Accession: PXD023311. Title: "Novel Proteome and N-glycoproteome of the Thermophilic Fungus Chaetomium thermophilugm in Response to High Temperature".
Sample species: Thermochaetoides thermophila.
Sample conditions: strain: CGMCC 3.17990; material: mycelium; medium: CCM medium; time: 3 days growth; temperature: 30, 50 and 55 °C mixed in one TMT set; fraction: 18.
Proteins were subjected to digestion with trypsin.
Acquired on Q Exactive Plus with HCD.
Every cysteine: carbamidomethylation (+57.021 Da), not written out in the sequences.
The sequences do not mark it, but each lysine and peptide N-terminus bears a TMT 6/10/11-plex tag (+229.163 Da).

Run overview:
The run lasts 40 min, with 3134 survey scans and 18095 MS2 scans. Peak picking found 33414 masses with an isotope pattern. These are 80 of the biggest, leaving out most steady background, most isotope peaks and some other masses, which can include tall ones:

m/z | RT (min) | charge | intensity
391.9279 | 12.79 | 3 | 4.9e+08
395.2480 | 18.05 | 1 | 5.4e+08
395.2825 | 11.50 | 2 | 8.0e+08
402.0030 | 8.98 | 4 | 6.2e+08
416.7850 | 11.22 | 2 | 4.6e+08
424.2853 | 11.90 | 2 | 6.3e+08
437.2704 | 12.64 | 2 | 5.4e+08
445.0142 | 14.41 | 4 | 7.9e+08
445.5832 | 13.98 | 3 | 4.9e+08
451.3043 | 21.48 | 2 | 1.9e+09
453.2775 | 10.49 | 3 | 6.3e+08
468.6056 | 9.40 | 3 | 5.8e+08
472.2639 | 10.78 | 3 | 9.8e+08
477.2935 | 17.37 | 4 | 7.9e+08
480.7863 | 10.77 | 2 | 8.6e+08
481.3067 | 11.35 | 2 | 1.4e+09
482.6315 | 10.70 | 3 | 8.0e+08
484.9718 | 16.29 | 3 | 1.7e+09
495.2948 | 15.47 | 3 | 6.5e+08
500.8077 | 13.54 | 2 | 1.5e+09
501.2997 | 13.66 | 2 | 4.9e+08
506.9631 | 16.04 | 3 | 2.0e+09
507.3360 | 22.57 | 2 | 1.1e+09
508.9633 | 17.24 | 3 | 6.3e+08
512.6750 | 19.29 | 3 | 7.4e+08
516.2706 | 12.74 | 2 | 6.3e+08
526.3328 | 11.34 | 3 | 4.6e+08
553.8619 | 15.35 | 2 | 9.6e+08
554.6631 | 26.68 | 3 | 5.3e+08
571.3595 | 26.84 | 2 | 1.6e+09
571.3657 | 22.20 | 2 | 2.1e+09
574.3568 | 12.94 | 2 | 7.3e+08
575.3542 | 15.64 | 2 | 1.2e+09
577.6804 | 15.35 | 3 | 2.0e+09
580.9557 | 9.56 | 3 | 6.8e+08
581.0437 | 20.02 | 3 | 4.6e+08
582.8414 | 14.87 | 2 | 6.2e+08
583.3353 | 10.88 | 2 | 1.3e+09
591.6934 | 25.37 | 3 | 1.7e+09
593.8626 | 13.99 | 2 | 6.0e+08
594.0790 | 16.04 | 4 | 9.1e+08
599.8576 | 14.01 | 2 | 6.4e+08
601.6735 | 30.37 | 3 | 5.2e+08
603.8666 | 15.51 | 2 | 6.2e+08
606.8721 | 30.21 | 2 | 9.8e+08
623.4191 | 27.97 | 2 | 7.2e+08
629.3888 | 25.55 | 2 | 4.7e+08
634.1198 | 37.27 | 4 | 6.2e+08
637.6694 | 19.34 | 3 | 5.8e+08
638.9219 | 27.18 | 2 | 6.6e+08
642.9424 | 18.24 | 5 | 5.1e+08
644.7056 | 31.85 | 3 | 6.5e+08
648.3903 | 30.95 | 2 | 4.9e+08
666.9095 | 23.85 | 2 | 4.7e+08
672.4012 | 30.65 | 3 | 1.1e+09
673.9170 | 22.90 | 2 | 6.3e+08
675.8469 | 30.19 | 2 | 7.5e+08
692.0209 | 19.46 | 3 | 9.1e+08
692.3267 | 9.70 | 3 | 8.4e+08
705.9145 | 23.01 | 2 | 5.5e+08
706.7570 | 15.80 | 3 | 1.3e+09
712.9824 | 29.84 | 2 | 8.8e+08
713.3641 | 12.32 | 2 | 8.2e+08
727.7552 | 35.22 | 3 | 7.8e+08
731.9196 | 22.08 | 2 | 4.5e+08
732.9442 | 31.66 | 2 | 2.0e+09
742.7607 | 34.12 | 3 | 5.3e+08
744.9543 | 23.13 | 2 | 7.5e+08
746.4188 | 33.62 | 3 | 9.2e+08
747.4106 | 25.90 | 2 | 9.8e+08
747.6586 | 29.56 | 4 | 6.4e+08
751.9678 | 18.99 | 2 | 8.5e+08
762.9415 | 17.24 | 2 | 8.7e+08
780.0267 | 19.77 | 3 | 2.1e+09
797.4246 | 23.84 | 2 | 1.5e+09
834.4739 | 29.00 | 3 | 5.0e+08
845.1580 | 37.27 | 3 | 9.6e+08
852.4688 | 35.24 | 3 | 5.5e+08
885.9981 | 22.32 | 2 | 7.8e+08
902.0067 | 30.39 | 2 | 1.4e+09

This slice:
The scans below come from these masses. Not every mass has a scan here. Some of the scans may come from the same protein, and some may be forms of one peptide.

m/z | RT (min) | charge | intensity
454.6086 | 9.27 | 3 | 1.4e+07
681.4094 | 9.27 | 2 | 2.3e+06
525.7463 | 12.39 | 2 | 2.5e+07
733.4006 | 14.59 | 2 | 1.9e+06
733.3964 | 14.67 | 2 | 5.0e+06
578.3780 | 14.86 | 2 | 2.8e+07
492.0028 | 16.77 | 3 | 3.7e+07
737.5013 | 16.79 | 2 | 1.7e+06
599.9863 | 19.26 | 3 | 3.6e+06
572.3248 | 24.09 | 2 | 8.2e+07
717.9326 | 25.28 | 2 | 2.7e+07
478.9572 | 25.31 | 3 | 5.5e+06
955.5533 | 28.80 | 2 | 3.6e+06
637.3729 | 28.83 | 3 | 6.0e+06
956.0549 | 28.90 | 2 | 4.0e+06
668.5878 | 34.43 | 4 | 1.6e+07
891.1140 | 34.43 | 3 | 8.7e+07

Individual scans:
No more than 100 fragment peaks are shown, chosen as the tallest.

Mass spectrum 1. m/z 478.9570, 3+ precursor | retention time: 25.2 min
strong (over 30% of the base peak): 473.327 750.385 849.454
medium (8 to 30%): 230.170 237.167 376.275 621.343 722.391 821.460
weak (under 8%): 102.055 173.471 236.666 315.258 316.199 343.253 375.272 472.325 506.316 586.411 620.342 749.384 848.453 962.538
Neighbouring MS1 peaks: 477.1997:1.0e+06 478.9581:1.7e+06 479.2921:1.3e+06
Candidate: LYDEVLPK (prob. 99%)
Peak assignments: y2 = 473.327 | b4 = 750.385 | b5 = 849.454 | b3 = 621.343 | y2++ = 237.167 | y1 = 376.275 | a4 = 722.391 | a5 = 821.460 | cleaved tag = 230.170 | b1 = 343.253 | b2 = 506.316 | y3 = 586.411 | b6 = 962.538 | a1 = 315.258 | imm(E) = 102.055

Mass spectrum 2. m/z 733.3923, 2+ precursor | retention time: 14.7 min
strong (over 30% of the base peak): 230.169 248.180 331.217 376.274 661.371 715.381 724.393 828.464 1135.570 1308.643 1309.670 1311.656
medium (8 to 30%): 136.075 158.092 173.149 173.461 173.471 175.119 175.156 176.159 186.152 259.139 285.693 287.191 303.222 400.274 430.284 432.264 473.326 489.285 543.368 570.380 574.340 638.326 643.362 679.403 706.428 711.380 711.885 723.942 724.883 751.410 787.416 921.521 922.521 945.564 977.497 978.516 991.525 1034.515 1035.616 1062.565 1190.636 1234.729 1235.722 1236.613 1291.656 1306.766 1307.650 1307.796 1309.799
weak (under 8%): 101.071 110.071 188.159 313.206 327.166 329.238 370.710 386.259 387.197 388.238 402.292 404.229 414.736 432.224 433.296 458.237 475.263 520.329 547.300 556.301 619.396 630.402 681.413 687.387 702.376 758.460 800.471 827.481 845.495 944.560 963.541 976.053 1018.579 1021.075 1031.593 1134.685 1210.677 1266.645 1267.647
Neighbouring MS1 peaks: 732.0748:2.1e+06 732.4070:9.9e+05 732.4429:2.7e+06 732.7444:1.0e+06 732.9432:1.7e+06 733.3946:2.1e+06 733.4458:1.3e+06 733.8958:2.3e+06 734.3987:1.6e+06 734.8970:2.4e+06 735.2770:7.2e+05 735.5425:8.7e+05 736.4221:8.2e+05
Candidate: TTGPEIYAQTR (prob. 99%)
Peak assignments: cleaved tag = 230.169 | y10 = 1135.570 | b5 = 715.381 | b6 = 828.464 | b1 = 331.217 | precursor-H2O++ = 724.393 | y9 = 1034.515 | b7 = 991.525 | b8 = 1062.565 | y1 = 175.119 | precursor-NH3++ = 724.883 | y8 = 977.497 | imm(Y) = 136.075 | y6 = 751.410 | b3 = 489.285 | a1 = 303.222 | b2 = 432.264 | y2-NH3 = 259.139 | y5 = 638.326 | b10 = 1291.656 | y1-NH3 = 158.092 | b9 = 1190.636 | y3-NH3 = 387.197 | a5 = 687.387 | y4 = 475.263 | a6 = 800.471 | y4-NH3 = 458.237 | y3 = 404.229 | imm(Q) = 101.071

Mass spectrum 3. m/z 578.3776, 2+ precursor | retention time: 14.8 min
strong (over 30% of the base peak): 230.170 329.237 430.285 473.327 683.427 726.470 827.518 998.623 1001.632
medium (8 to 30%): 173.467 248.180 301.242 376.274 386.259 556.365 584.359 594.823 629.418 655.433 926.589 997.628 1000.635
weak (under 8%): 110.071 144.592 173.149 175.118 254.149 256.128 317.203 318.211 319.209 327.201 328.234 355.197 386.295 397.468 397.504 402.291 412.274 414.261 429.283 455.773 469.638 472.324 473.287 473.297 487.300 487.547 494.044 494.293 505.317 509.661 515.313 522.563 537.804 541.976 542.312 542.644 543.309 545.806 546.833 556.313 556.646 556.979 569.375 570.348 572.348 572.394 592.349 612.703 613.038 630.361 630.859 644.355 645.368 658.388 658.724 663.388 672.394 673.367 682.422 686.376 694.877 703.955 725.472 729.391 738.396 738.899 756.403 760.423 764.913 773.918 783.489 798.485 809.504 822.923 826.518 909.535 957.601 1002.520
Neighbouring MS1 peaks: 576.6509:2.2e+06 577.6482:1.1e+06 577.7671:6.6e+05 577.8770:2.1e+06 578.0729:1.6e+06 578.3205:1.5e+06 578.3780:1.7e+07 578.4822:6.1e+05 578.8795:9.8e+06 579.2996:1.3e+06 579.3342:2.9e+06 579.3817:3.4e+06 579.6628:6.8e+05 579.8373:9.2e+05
Candidate: VTPGVPK (prob. 99%)
Peak assignments: y2 = 473.327 | y5 = 726.470 | b2 = 430.285 | b1 = 329.237 | cleaved tag = 230.170 | y6 = 827.518 | b5 = 683.427 | a1 = 301.242 | a5 = 655.433 | a4 = 556.365 | b4 = 584.359 | y1 = 376.274 | y4 = 629.418 | a2 = 402.291 | precursor-H2O++ = 569.375 | y3 = 572.394 | y6++ = 414.261 | int. TPG = 256.128 | int. PGV = 254.149 | y6-H2O = 809.504 | b2-H2O = 412.274 | int. TPGV = 355.197

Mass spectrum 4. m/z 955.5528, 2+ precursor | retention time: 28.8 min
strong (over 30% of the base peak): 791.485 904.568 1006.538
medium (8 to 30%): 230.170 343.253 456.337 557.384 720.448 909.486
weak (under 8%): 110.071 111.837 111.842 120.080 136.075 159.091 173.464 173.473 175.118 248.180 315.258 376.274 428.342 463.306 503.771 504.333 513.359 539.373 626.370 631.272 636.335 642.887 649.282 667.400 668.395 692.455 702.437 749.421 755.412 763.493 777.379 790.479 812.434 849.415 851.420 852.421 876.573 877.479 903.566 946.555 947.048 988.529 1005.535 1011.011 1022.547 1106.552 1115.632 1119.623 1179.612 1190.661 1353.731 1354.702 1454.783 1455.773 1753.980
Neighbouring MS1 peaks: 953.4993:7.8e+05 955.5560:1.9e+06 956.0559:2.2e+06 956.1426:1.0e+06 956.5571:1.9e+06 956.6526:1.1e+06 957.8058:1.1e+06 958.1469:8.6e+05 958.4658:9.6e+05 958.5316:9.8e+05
Candidate: LLTYAIPPGEYSK (prob. 99%)
Peak assignments: y7 = 1006.538 | b5 = 791.485 | b6 = 904.568 | b4 = 720.448 | cleaved tag = 230.170 | y6 = 909.486 | b2 = 456.337 | b3 = 557.384 | b1 = 343.253 | y1 = 376.274 | y8 = 1119.623 | y3 = 626.370 | y5 = 812.434 | a6 = 876.573 | y7-H2O = 988.529 | y7++ = 503.771 | y2 = 463.306 | y9 = 1190.661 | a1 = 315.258 | b4-H2O = 702.437 | a5 = 763.493 | y10 = 1353.731 | a4 = 692.455 | precursor-NH3++ = 947.048 | imm(Y) = 136.075 | y4 = 755.412 | a2 = 428.342 | int. PPGEYS = 631.272 | b3-H2O = 539.373 | precursor-H2O++ = 946.555

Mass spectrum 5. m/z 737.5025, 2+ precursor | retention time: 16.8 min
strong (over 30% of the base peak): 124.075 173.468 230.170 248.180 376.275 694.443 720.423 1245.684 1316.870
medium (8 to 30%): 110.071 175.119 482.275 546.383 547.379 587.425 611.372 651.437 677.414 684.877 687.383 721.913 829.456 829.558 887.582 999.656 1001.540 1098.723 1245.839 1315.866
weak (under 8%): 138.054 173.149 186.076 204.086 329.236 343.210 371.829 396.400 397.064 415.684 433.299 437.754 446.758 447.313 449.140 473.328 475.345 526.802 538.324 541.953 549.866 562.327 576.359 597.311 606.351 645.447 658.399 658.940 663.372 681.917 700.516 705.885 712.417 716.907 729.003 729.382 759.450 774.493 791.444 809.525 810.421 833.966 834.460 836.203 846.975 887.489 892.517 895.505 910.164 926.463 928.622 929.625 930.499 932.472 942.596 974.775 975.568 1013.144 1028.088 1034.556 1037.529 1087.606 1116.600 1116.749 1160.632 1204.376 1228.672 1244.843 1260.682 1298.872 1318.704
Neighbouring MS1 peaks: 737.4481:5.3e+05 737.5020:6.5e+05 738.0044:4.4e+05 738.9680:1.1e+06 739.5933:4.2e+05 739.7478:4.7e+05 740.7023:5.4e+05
Candidate: KIEVAVK (prob. 90%)
Peak assignments: cleaved tag = 230.170 | y1 = 376.275 | b1 = 587.425 | b6 = 1098.723 | b5 = 999.656 | y6 = 887.582 | b3 = 829.558 | y3 = 546.383 | y2 = 475.345 | y5 = 774.493 | b2 = 700.516 | b4 = 928.622 | y4 = 645.447 | precursor-NH3++ = 729.003 | b6++ = 549.866

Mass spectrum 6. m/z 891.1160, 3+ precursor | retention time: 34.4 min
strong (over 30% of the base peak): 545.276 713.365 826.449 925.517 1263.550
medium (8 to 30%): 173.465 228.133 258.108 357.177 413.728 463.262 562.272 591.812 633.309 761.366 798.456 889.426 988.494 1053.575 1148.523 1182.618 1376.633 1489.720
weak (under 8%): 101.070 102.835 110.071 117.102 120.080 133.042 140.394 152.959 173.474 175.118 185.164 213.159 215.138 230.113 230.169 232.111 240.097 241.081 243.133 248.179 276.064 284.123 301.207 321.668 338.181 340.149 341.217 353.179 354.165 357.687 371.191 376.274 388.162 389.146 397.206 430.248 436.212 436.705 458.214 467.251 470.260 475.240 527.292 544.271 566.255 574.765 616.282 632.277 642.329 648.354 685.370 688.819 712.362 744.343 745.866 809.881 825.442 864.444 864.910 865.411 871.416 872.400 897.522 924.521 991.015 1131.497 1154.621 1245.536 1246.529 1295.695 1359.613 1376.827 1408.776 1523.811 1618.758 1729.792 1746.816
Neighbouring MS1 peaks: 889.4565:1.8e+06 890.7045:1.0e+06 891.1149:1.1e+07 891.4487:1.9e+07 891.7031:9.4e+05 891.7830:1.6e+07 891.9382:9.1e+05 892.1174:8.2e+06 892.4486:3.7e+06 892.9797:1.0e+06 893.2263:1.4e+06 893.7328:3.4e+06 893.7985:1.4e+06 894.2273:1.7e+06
Candidate: AEDPALVQELLDCVQQASHYR (prob. 99%)
Peak assignments: b6 = 826.449 | b5 = 713.365 | b7 = 925.517 | y10 = 1263.550 | b3 = 545.276 | y7 = 889.426 | y11 = 1376.633 | y9 = 1148.523 | int. QE = 258.108 | b9 = 1182.618 | y5 = 633.309 | y6 = 761.366 | y4 = 562.272 | y8 = 988.494 | int. VQ = 228.133 | b8 = 1053.575 | y12 = 1489.720 | a6 = 798.456 | int. VQE = 357.177 | y3 = 475.240 | y2 = 338.181 | b10 = 1295.695 | y13 = 1618.758 | y1 = 175.118 | y7-NH3 = 872.400 | int. QEL = 371.191 | a5 = 685.370 | y10-NH3 = 1246.529 | y9++ = 574.765 | cleaved tag = 230.169 | b4 = 642.329 | int. QE-H2O = 240.097 | b2 = 430.248 | b12 = 1523.811 | int. LDC = 389.146 | y14 = 1746.816 | y6-NH3 = 744.343 | y9-NH3 = 1131.497 | y10++ = 632.277 | int. QE-CO = 230.113 | a7 = 897.522 | y7-H2O = 871.416 | y11-NH3 = 1359.613 | y14-NH3 = 1729.792 | int. LVQ = 341.217 | int. LVQE = 470.260 | int. DC = 276.064 | int. LV = 213.159 | y7-H2O++ = 436.212 | int. EL = 243.133 | y7-NH3++ = 436.705 | imm(C(cam)) = 133.042 | y14-H2O++ isotope = 865.411 | a9 = 1154.621 | y3-NH3 = 458.214 | y10-H2O = 1245.536 | imm(Q) = 101.070 | imm(H) = 110.071 | y14-H2O++ = 864.910 | y5-NH3 = 616.282 | b1 = 301.207 | int. LV-CO = 185.164 | int. DPA = 284.123 | int. CVQ = 388.162 | int. QEL-H2O = 353.179 | int. DPAL = 397.206 | y9-NH3++ = 566.255 | y11++ = 688.819 | int. EL-CO = 215.138 | y13++ = 809.881 | b11 = 1408.776

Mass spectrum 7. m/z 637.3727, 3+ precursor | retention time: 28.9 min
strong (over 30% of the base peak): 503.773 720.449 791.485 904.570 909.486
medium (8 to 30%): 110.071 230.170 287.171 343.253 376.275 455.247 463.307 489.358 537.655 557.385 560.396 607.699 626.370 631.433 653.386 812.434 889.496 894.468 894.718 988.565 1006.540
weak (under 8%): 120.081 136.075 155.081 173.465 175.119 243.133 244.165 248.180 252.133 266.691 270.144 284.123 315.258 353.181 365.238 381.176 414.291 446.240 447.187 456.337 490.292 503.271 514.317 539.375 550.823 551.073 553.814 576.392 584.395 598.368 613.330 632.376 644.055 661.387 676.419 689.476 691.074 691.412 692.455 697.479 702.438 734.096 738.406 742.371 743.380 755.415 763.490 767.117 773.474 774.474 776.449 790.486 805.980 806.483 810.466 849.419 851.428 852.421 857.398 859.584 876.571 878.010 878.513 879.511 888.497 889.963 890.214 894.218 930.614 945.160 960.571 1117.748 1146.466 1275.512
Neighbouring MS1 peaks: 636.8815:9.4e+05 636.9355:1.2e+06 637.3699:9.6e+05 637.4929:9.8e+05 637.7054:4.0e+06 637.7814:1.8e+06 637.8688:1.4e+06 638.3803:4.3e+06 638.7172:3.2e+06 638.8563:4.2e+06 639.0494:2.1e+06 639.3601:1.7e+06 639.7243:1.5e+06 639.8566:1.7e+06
The same neutral mass as scan 4, at another charge and at about the same time. The peaks in common include scan 4's y1, y2, y3, y4, y5, y6, y7 and y7++.
Candidate: LLTYAIPPGEYSK (prob. 99%)
Peak assignments: y7++ = 503.773 | b5 = 791.485 | y6 = 909.486 | b6 = 904.570 | b4 = 720.449 | y6++ = 455.247 | cleaved tag = 230.170 | y5 = 812.434 | y1 = 376.275 | y7 = 1006.540 | y2 = 463.307 | y3 = 626.370 | b3 = 557.385 | b1 = 343.253 | int. PGE = 284.123 | b2 = 456.337 | a5 = 763.490 | b4-H2O = 702.438 | y4 = 755.415 | imm(Y) = 136.075 | a6 = 876.571 | int. PPGE = 381.176 | int. PG = 155.081 | a4 = 692.455 | a1 = 315.258 | b3-H2O = 539.375 | int. PGEY = 447.187 | y6-H2O++ = 446.240 | b5-H2O = 773.474 | int. PPG = 252.133
Probably mixed in: LAGILTVK, charge 2, m/z 636.94; its peaks: b2 = 414.291 | y3 = 576.392 | b4 = 584.395 | y4 = 689.476 | b5 = 697.479 | y6 = 859.584 | y7 = 930.614

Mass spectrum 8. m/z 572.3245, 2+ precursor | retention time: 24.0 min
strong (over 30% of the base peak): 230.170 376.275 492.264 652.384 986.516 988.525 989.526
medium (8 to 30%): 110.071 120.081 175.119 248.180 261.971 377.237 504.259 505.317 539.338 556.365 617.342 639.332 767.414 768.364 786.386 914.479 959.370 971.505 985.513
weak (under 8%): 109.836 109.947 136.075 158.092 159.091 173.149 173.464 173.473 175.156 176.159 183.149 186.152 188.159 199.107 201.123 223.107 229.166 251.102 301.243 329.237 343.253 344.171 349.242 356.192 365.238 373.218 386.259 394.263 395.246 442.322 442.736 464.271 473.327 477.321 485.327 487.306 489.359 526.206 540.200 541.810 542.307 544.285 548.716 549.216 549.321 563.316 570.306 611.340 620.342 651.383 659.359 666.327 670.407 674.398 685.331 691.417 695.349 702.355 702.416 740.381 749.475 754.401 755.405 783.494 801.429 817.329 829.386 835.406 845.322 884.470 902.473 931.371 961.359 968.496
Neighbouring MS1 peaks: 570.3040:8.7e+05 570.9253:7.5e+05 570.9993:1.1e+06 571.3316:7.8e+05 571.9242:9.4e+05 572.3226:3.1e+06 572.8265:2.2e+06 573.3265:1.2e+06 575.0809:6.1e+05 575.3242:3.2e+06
Candidate: unassigned

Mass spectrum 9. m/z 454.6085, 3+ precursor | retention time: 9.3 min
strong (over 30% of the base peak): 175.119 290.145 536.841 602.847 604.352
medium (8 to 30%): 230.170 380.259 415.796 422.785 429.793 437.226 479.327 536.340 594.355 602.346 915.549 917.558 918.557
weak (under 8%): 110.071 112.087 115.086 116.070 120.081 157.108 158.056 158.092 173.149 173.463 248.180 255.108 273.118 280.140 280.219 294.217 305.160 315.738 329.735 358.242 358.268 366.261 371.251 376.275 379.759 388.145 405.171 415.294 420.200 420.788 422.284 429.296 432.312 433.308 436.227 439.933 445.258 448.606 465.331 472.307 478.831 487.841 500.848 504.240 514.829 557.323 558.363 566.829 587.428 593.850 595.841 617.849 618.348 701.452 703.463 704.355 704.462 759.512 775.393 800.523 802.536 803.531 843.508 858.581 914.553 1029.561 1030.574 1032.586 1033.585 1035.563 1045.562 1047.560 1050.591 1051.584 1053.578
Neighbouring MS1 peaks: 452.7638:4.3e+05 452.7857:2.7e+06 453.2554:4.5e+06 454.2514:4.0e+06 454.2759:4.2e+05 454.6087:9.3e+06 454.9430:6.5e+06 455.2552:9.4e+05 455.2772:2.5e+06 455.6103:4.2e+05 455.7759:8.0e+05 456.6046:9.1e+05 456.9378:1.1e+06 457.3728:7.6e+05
Candidate: KATVVDDR (prob. 99%)
Peak assignments: b6++ = 536.841 | y2 = 290.145 | y1 = 175.119 | b7++ = 594.355 | b4++ = 429.793 | b3++ = 380.259 | cleaved tag = 230.170 | b5++ = 479.327 | y7 = 775.393 | y2-NH3 = 273.118 | y1-NH3 = 158.092 | b2++ = 329.735 | b1++ = 294.217 | imm(R-NH3) = 112.087 | y6 = 704.355 | y4 = 504.240 | precursor-H2O+++ = 448.606 | y3-NH3 = 388.145 | b4 = 858.581 | b3 = 759.512 | b4-H2O++ = 420.788 | y3 = 405.171 | b1 = 587.428 | b3-H2O++ = 371.251 | y1-H2O = 157.108

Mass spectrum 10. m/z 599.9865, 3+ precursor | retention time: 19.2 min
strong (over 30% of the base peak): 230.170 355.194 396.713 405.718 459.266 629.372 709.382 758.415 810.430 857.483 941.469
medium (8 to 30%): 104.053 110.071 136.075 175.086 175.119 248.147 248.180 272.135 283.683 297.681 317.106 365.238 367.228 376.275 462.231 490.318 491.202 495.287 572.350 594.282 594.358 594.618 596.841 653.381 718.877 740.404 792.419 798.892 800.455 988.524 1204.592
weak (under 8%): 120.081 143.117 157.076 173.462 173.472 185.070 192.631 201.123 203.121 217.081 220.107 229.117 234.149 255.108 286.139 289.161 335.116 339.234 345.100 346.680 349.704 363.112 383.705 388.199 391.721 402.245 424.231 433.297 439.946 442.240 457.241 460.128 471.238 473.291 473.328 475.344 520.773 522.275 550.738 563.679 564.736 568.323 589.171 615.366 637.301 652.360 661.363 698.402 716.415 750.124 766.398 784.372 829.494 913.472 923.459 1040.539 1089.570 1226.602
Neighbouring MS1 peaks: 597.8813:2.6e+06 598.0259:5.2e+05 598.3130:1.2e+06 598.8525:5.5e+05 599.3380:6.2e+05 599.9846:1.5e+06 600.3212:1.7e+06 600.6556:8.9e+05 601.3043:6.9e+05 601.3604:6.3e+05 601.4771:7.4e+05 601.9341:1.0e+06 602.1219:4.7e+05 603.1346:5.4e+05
Candidate: HQVDTMVEGIGINR (prob. 99%)
Peak assignments: y7 = 758.415 | y6 = 629.372 | b5++ = 405.718 | b5-H2O++ = 396.713 | y8 = 857.483 | b4++ = 355.194 | y4 = 459.266 | b5 = 810.430 | cleaved tag = 230.170 | b6 = 941.469 | b4 = 709.382 | b2 = 495.287 | b1 = 367.228 | b5-H2O = 792.419 | b2++ = 248.147 | y1 = 175.119 | b3 = 594.358 | imm(M) = 104.053 | b3++ = 297.681 | y7-H2O = 740.404 | imm(H) = 110.071 | y5 = 572.350 | y9 = 988.524 | y2-NH3 = 272.135 | b6-H2O++ = 462.231 | y11 = 1204.592 | b6++ = 471.238 | y10 = 1089.570 | y2 = 289.161 | a6 = 913.472 | int. VE-CO = 201.123 | b7 = 1040.539 | int. VEG = 286.139 | b6-H2O = 923.459 | y3 = 402.245 | y4-NH3 = 442.240 | int. VE = 229.117 | b7++ = 520.773 | int. DT = 217.081 | b9 = 1226.602 | b4-NH3++ = 346.680 | a1 = 339.234

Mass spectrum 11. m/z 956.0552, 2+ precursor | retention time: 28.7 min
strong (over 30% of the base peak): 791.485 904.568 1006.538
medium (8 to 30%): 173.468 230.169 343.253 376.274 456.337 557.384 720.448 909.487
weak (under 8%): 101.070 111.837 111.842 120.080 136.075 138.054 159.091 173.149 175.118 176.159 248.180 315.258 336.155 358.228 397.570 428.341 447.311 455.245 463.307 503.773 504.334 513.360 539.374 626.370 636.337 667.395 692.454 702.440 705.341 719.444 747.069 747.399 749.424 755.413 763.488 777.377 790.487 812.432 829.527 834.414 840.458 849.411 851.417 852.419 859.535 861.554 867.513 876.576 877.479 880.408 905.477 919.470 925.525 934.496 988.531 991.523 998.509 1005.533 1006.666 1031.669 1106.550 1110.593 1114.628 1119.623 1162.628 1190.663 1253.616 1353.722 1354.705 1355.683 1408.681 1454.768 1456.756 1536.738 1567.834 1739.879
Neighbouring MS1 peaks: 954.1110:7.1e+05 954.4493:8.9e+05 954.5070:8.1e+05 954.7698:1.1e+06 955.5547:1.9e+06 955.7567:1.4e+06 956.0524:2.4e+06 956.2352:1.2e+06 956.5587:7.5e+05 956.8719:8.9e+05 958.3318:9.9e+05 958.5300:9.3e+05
Candidate: LLTYAIPPGEYSK as its M+1 isotope (prob. 99%)
Peak assignments: y7 = 1006.538 | b5 = 791.485 | b6 = 904.568 | cleaved tag = 230.169 | b4 = 720.448 | y6 = 909.487 | b3 = 557.384 | b1 = 343.253 | b2 = 456.337 | y1 = 376.274 | y8 = 1119.623 | y2 = 463.307 | y3 = 626.370 | y7++ = 503.773 | a1 = 315.258 | b4-H2O = 702.440 | y7-H2O = 988.531 | a6 = 876.576 | y5 = 812.432 | y11 = 1454.768 | y9 = 1190.663 | a4 = 692.454 | y10 = 1353.722 | a5 = 763.488 | imm(Y) = 136.075 | y6++ = 455.245 | a2 = 428.341 | b3-H2O = 539.374 | int. TYA = 336.155 | y4 = 755.413

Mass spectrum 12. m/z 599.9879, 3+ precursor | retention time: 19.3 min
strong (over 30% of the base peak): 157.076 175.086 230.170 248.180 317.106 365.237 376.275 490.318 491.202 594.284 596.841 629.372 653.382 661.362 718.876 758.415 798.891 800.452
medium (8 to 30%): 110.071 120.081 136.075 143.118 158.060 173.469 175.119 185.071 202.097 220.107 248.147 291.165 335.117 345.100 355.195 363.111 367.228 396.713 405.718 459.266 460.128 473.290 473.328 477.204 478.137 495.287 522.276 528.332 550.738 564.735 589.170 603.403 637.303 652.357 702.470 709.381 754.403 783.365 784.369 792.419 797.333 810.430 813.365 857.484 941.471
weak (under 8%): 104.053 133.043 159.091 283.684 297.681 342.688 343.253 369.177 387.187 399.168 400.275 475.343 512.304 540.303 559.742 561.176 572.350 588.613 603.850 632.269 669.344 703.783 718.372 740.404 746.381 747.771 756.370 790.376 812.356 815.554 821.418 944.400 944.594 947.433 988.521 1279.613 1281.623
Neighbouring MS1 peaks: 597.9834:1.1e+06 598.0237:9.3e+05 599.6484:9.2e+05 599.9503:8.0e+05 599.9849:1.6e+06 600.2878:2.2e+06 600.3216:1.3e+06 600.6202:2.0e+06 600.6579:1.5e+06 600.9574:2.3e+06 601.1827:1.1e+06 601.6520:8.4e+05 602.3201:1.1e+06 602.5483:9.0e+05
Same precursor as scan 10 and at about the same time. Shared peaks include scan 10's b6, y1, y4, y5, y6, y7, y8 and y9.
Candidate: HQVDTMVEGIGINR (prob. 99%)
Peak assignments: cleaved tag = 230.170 | y7 = 758.415 | y11-NH3++ = 594.284 | y6 = 629.372 | b5-H2O++ = 396.713 | b5++ = 405.718 | b4++ = 355.195 | y8 = 857.484 | y4 = 459.266 | b5 = 810.430 | b4 = 709.381 | b6 = 941.471 | imm(H) = 110.071 | b2 = 495.287 | y1 = 175.119 | b5-H2O = 792.419 | b1 = 367.228 | b2++ = 248.147 | y9 = 988.521 | b3++ = 297.681 | imm(M) = 104.053 | y5 = 572.350 | y7-H2O = 740.404

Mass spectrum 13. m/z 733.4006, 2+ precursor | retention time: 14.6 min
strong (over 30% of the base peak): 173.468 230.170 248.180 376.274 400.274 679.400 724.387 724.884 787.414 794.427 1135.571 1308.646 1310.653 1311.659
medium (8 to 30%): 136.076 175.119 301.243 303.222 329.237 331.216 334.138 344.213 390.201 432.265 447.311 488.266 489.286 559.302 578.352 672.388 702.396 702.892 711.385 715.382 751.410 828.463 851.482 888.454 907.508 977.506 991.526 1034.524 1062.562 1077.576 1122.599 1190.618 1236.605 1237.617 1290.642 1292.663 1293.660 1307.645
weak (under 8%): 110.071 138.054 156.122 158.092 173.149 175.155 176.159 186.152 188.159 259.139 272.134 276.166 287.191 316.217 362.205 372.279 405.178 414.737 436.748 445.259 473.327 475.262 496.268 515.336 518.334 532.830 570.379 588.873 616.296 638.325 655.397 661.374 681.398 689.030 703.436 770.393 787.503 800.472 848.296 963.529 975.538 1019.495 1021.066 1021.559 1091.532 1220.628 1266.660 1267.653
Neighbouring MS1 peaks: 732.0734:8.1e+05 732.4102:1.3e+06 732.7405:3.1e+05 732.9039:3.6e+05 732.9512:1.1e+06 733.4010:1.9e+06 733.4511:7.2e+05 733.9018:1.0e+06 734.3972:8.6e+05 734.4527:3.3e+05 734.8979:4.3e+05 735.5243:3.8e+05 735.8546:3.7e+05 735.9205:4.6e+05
The same precursor as scan 2 and at about the same time. Recurring here: that scan's b9, y1, y4, y5, y6, y8, y9 and y10.
Candidate: TTGPEIYAQTR (prob. 90%)
Peak assignments: cleaved tag = 230.170 | precursor-NH3++ = 724.884 | y10 = 1135.571 | precursor-H2O++ = 724.387 | b6 = 828.463 | b5 = 715.382 | y1 = 175.119 | b1 = 331.216 | y9 = 1034.524 | b8 = 1062.562 | y6 = 751.410 | imm(Y) = 136.076 | b2 = 432.265 | b7 = 991.526 | y8 = 977.506 | a1 = 303.222 | b3 = 489.286 | b9 = 1190.618 | y1-NH3 = 158.092 | a7 = 963.529 | y2-NH3 = 259.139 | y5 = 638.325 | y4 = 475.262 | y2 = 276.166 | a6 = 800.472

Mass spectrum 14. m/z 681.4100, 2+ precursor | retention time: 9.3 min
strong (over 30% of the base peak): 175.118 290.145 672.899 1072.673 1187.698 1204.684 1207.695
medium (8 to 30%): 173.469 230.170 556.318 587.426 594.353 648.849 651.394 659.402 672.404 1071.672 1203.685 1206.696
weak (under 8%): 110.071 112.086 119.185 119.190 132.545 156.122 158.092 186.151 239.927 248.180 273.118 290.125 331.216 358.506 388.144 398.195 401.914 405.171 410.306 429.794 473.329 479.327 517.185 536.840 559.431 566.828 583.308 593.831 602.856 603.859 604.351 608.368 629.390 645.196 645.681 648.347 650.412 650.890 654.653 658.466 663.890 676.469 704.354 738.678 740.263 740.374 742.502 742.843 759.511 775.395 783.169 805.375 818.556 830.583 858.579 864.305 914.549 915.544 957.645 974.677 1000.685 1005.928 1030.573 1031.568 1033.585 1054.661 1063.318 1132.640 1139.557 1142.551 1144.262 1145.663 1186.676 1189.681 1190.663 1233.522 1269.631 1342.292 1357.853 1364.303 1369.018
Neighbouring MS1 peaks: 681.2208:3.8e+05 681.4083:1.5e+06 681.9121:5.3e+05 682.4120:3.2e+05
The same neutral mass as scan 9, at another charge and at about the same time. The peaks in common include scan 9's b5++, b6++, b7++, y1, y2, y3, y6 and y7.
Candidate: KATVVDDR (prob. 99%)
Peak assignments: y2 = 290.145 | b6 = 1072.673 | y1 = 175.118 | b7 = 1187.698 | precursor-NH3++ = 672.899 | precursor-H2O++ = 672.404 | b7++ = 594.353 | cleaved tag = 230.170 | b1 = 587.426 | b6++ = 536.840 | b4 = 858.579 | y7 = 775.395 | b5 = 957.645 | b3 = 759.511 | b2 = 658.466 | b5++ = 479.327 | b4++ = 429.794 | y3 = 405.171 | y2-NH3 = 273.118 | a1 = 559.431 | y6 = 704.354 | b6-H2O = 1054.661 | imm(R-NH3) = 112.086 | a4 = 830.583 | y3-NH3 = 388.144 | y1-NH3 = 158.092

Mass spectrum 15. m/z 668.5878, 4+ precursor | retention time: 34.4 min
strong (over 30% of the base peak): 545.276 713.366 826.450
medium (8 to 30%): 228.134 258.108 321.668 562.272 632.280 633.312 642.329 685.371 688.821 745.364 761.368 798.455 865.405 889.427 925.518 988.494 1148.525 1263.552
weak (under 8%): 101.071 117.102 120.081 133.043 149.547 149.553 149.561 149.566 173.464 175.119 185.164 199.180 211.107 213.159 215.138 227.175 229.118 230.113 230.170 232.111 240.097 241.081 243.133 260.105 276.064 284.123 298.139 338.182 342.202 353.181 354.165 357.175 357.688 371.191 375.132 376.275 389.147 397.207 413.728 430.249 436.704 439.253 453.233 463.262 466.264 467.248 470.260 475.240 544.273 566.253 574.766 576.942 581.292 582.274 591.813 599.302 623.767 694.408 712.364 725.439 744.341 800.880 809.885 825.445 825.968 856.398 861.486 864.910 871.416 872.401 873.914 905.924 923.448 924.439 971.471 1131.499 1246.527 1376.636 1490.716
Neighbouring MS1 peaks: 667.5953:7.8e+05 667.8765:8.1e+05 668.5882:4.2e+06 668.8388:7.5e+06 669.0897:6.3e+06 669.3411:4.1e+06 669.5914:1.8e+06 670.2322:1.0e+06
The same neutral mass as scan 6, at another charge and at about the same time. Shared peaks include scan 6's y8, y9, y9++, y10, y10++, y11, y11++ and y13++.
Candidate: AEDPALVQELLDCVQQASHYR (prob. 99%)
Peak assignments: b5 = 713.366 | b6 = 826.450 | b3 = 545.276 | y7 = 889.427 | y6 = 761.368 | y10 = 1263.552 | y5 = 633.312 | b7 = 925.518 | y4 = 562.272 | y14-NH3++ = 865.405 | a6 = 798.455 | y11++ = 688.821 | y9 = 1148.525 | a5 = 685.371 | y10++ = 632.280 | int. QE = 258.108 | y8 = 988.494 | b4 = 642.329 | y12++ = 745.364 | int. VQ = 228.134 | y13++ = 809.885 | y14-H2O++ = 864.910 | y2 = 338.182 | y3 = 475.240 | y11 = 1376.636 | y9++ = 574.766 | int. QEL = 371.191 | y7-NH3 = 872.401 | int. VQE = 357.175 | y14++ = 873.914 | y1 = 175.119 | b2 = 430.249 | y13-H2O++ = 800.880 | y15++ = 923.448 | int. LV-CO = 185.164 | int. EL-CO = 215.138 | int. LDC = 389.147 | int. EL = 243.133 | int. DC = 276.064 | int. LVQE = 470.260 | int. QE-CO = 230.113 | y6-NH3 = 744.341 | int. QE-H2O = 240.097 | int. LLD = 342.202 | int. QEL-H2O = 353.181 | imm(Q) = 101.071 | int. LL-CO = 199.180 | int. DPA = 284.123 | y7-NH3++ = 436.704 | y10-NH3 = 1246.527 | y7-H2O = 871.416 | int. CV-CO = 232.111 | int. LV = 213.159 | y8-NH3 = 971.471 | cleaved tag = 230.170 | int. DCV = 375.132 | y9-NH3++ = 566.253 | imm(C(cam)) = 133.043 | int. LD = 229.118 | int. LL = 227.175 | y10-NH3++ = 623.767 | int. CV = 260.105 | y9-NH3 = 1131.499 | int. DPAL = 397.207

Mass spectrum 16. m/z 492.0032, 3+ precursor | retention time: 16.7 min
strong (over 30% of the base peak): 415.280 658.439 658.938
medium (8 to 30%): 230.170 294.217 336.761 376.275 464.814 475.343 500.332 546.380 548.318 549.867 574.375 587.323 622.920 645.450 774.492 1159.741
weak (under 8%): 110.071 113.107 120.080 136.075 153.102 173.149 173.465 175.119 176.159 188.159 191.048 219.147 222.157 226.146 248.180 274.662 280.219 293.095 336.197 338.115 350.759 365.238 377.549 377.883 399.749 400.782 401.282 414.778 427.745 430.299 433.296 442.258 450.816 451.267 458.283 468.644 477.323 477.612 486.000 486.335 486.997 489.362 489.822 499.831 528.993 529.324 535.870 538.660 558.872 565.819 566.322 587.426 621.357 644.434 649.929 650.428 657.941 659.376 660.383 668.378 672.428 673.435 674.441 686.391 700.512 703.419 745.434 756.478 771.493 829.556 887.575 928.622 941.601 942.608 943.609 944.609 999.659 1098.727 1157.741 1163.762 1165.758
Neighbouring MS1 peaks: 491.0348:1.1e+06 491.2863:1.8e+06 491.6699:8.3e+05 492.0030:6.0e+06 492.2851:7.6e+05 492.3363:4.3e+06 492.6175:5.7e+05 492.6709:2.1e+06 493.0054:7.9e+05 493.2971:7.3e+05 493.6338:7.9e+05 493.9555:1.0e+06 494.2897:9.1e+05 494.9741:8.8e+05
The same neutral mass as scan 5, at another charge and at about the same time. The peaks in common include that scan's b6, b6++, y1, y2, y3, y4, y5 and y6.
Candidate: KIEVAVK (prob. 99%)
Peak assignments: b3++ = 415.280 | b5++ = 500.332 | cleaved tag = 230.170 | y1 = 376.275 | y3 = 546.380 | y4 = 645.450 | y2 = 475.343 | b4++ = 464.814 | y5 = 774.492 | b1++ = 294.217 | b6++ = 549.867 | y6 = 887.575 | precursor-H2O+++ isotope = 486.335 | b5 = 999.659 | b2++ = 350.759 | precursor-H2O+++ = 486.000 | b3 = 829.556 | b4 = 928.622 | b6 = 1098.727 | b1 = 587.426 | y5-H2O = 756.478 | b2 = 700.512

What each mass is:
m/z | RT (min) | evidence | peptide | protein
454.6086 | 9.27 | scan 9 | KATVVDDR | Pentafunctional AROM polypeptide (G0S061)
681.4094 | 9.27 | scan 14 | KATVVDDR | Pentafunctional AROM polypeptide (G0S061)
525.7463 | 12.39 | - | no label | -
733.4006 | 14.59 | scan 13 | TTGPEIYAQTR | Cysteine synthase 2 (G0SF56)
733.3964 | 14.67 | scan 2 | TTGPEIYAQTR | Cysteine synthase 2 (G0SF56)
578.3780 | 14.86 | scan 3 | VTPGVPK | Pentafunctional AROM polypeptide (G0S061)
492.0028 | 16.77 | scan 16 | KIEVAVK | Acetoacetate-CoA ligase-like protein (G0S6K2)
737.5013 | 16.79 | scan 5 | KIEVAVK | Acetoacetate-CoA ligase-like protein (G0S6K2)
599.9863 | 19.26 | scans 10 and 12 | HQVDTMVEGIGINR | Cysteine synthase 2 (G0SF56)
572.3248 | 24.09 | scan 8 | no label | -
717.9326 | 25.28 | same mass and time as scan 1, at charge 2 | LYDEVLPK | Acetoacetate-CoA ligase-like protein (G0S6K2)
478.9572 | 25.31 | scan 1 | LYDEVLPK | Acetoacetate-CoA ligase-like protein (G0S6K2)
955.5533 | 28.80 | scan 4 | LLTYAIPPGEYSK | Pentafunctional AROM polypeptide (G0S061)
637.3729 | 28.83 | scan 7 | LLTYAIPPGEYSK | Pentafunctional AROM polypeptide (G0S061)
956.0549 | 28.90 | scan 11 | LLTYAIPPGEYSK as its M+1 isotope | Pentafunctional AROM polypeptide (G0S061)
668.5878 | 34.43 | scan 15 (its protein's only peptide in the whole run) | AEDPALVQELLDCVQQASHYR | H/ACA ribonucleoprotein complex subunit 2 (G0SGM0) (rests on one peptide)
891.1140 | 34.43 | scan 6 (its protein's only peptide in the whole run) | AEDPALVQELLDCVQQASHYR | H/ACA ribonucleoprotein complex subunit 2 (G0SGM0) (rests on one peptide)

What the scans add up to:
- Scans 1, 5 and 16: 2 peptides of Acetoacetate-CoA ligase-like protein (CTHT_0026510, G0S6K2, Chaetomium thermophilum). These scans cover residues 64-71 and 646-652 of its 688 residues.
- Scans 2, 10, 12 and 13: 2 peptides of Cysteine synthase 2 (CTHT_0060870, G0SF56, Chaetomium thermophilum). These scans cover residues 247-257 and 323-336 of its 448 residues.
- Scans 3, 4, 7, 9, 11 and 14: 3 peptides of Pentafunctional AROM polypeptide (CTHT_0008860, G0S061, Chaetomium thermophilum). These scans cover residues 81-93, 385-392 and 404-410 of its 1581 residues.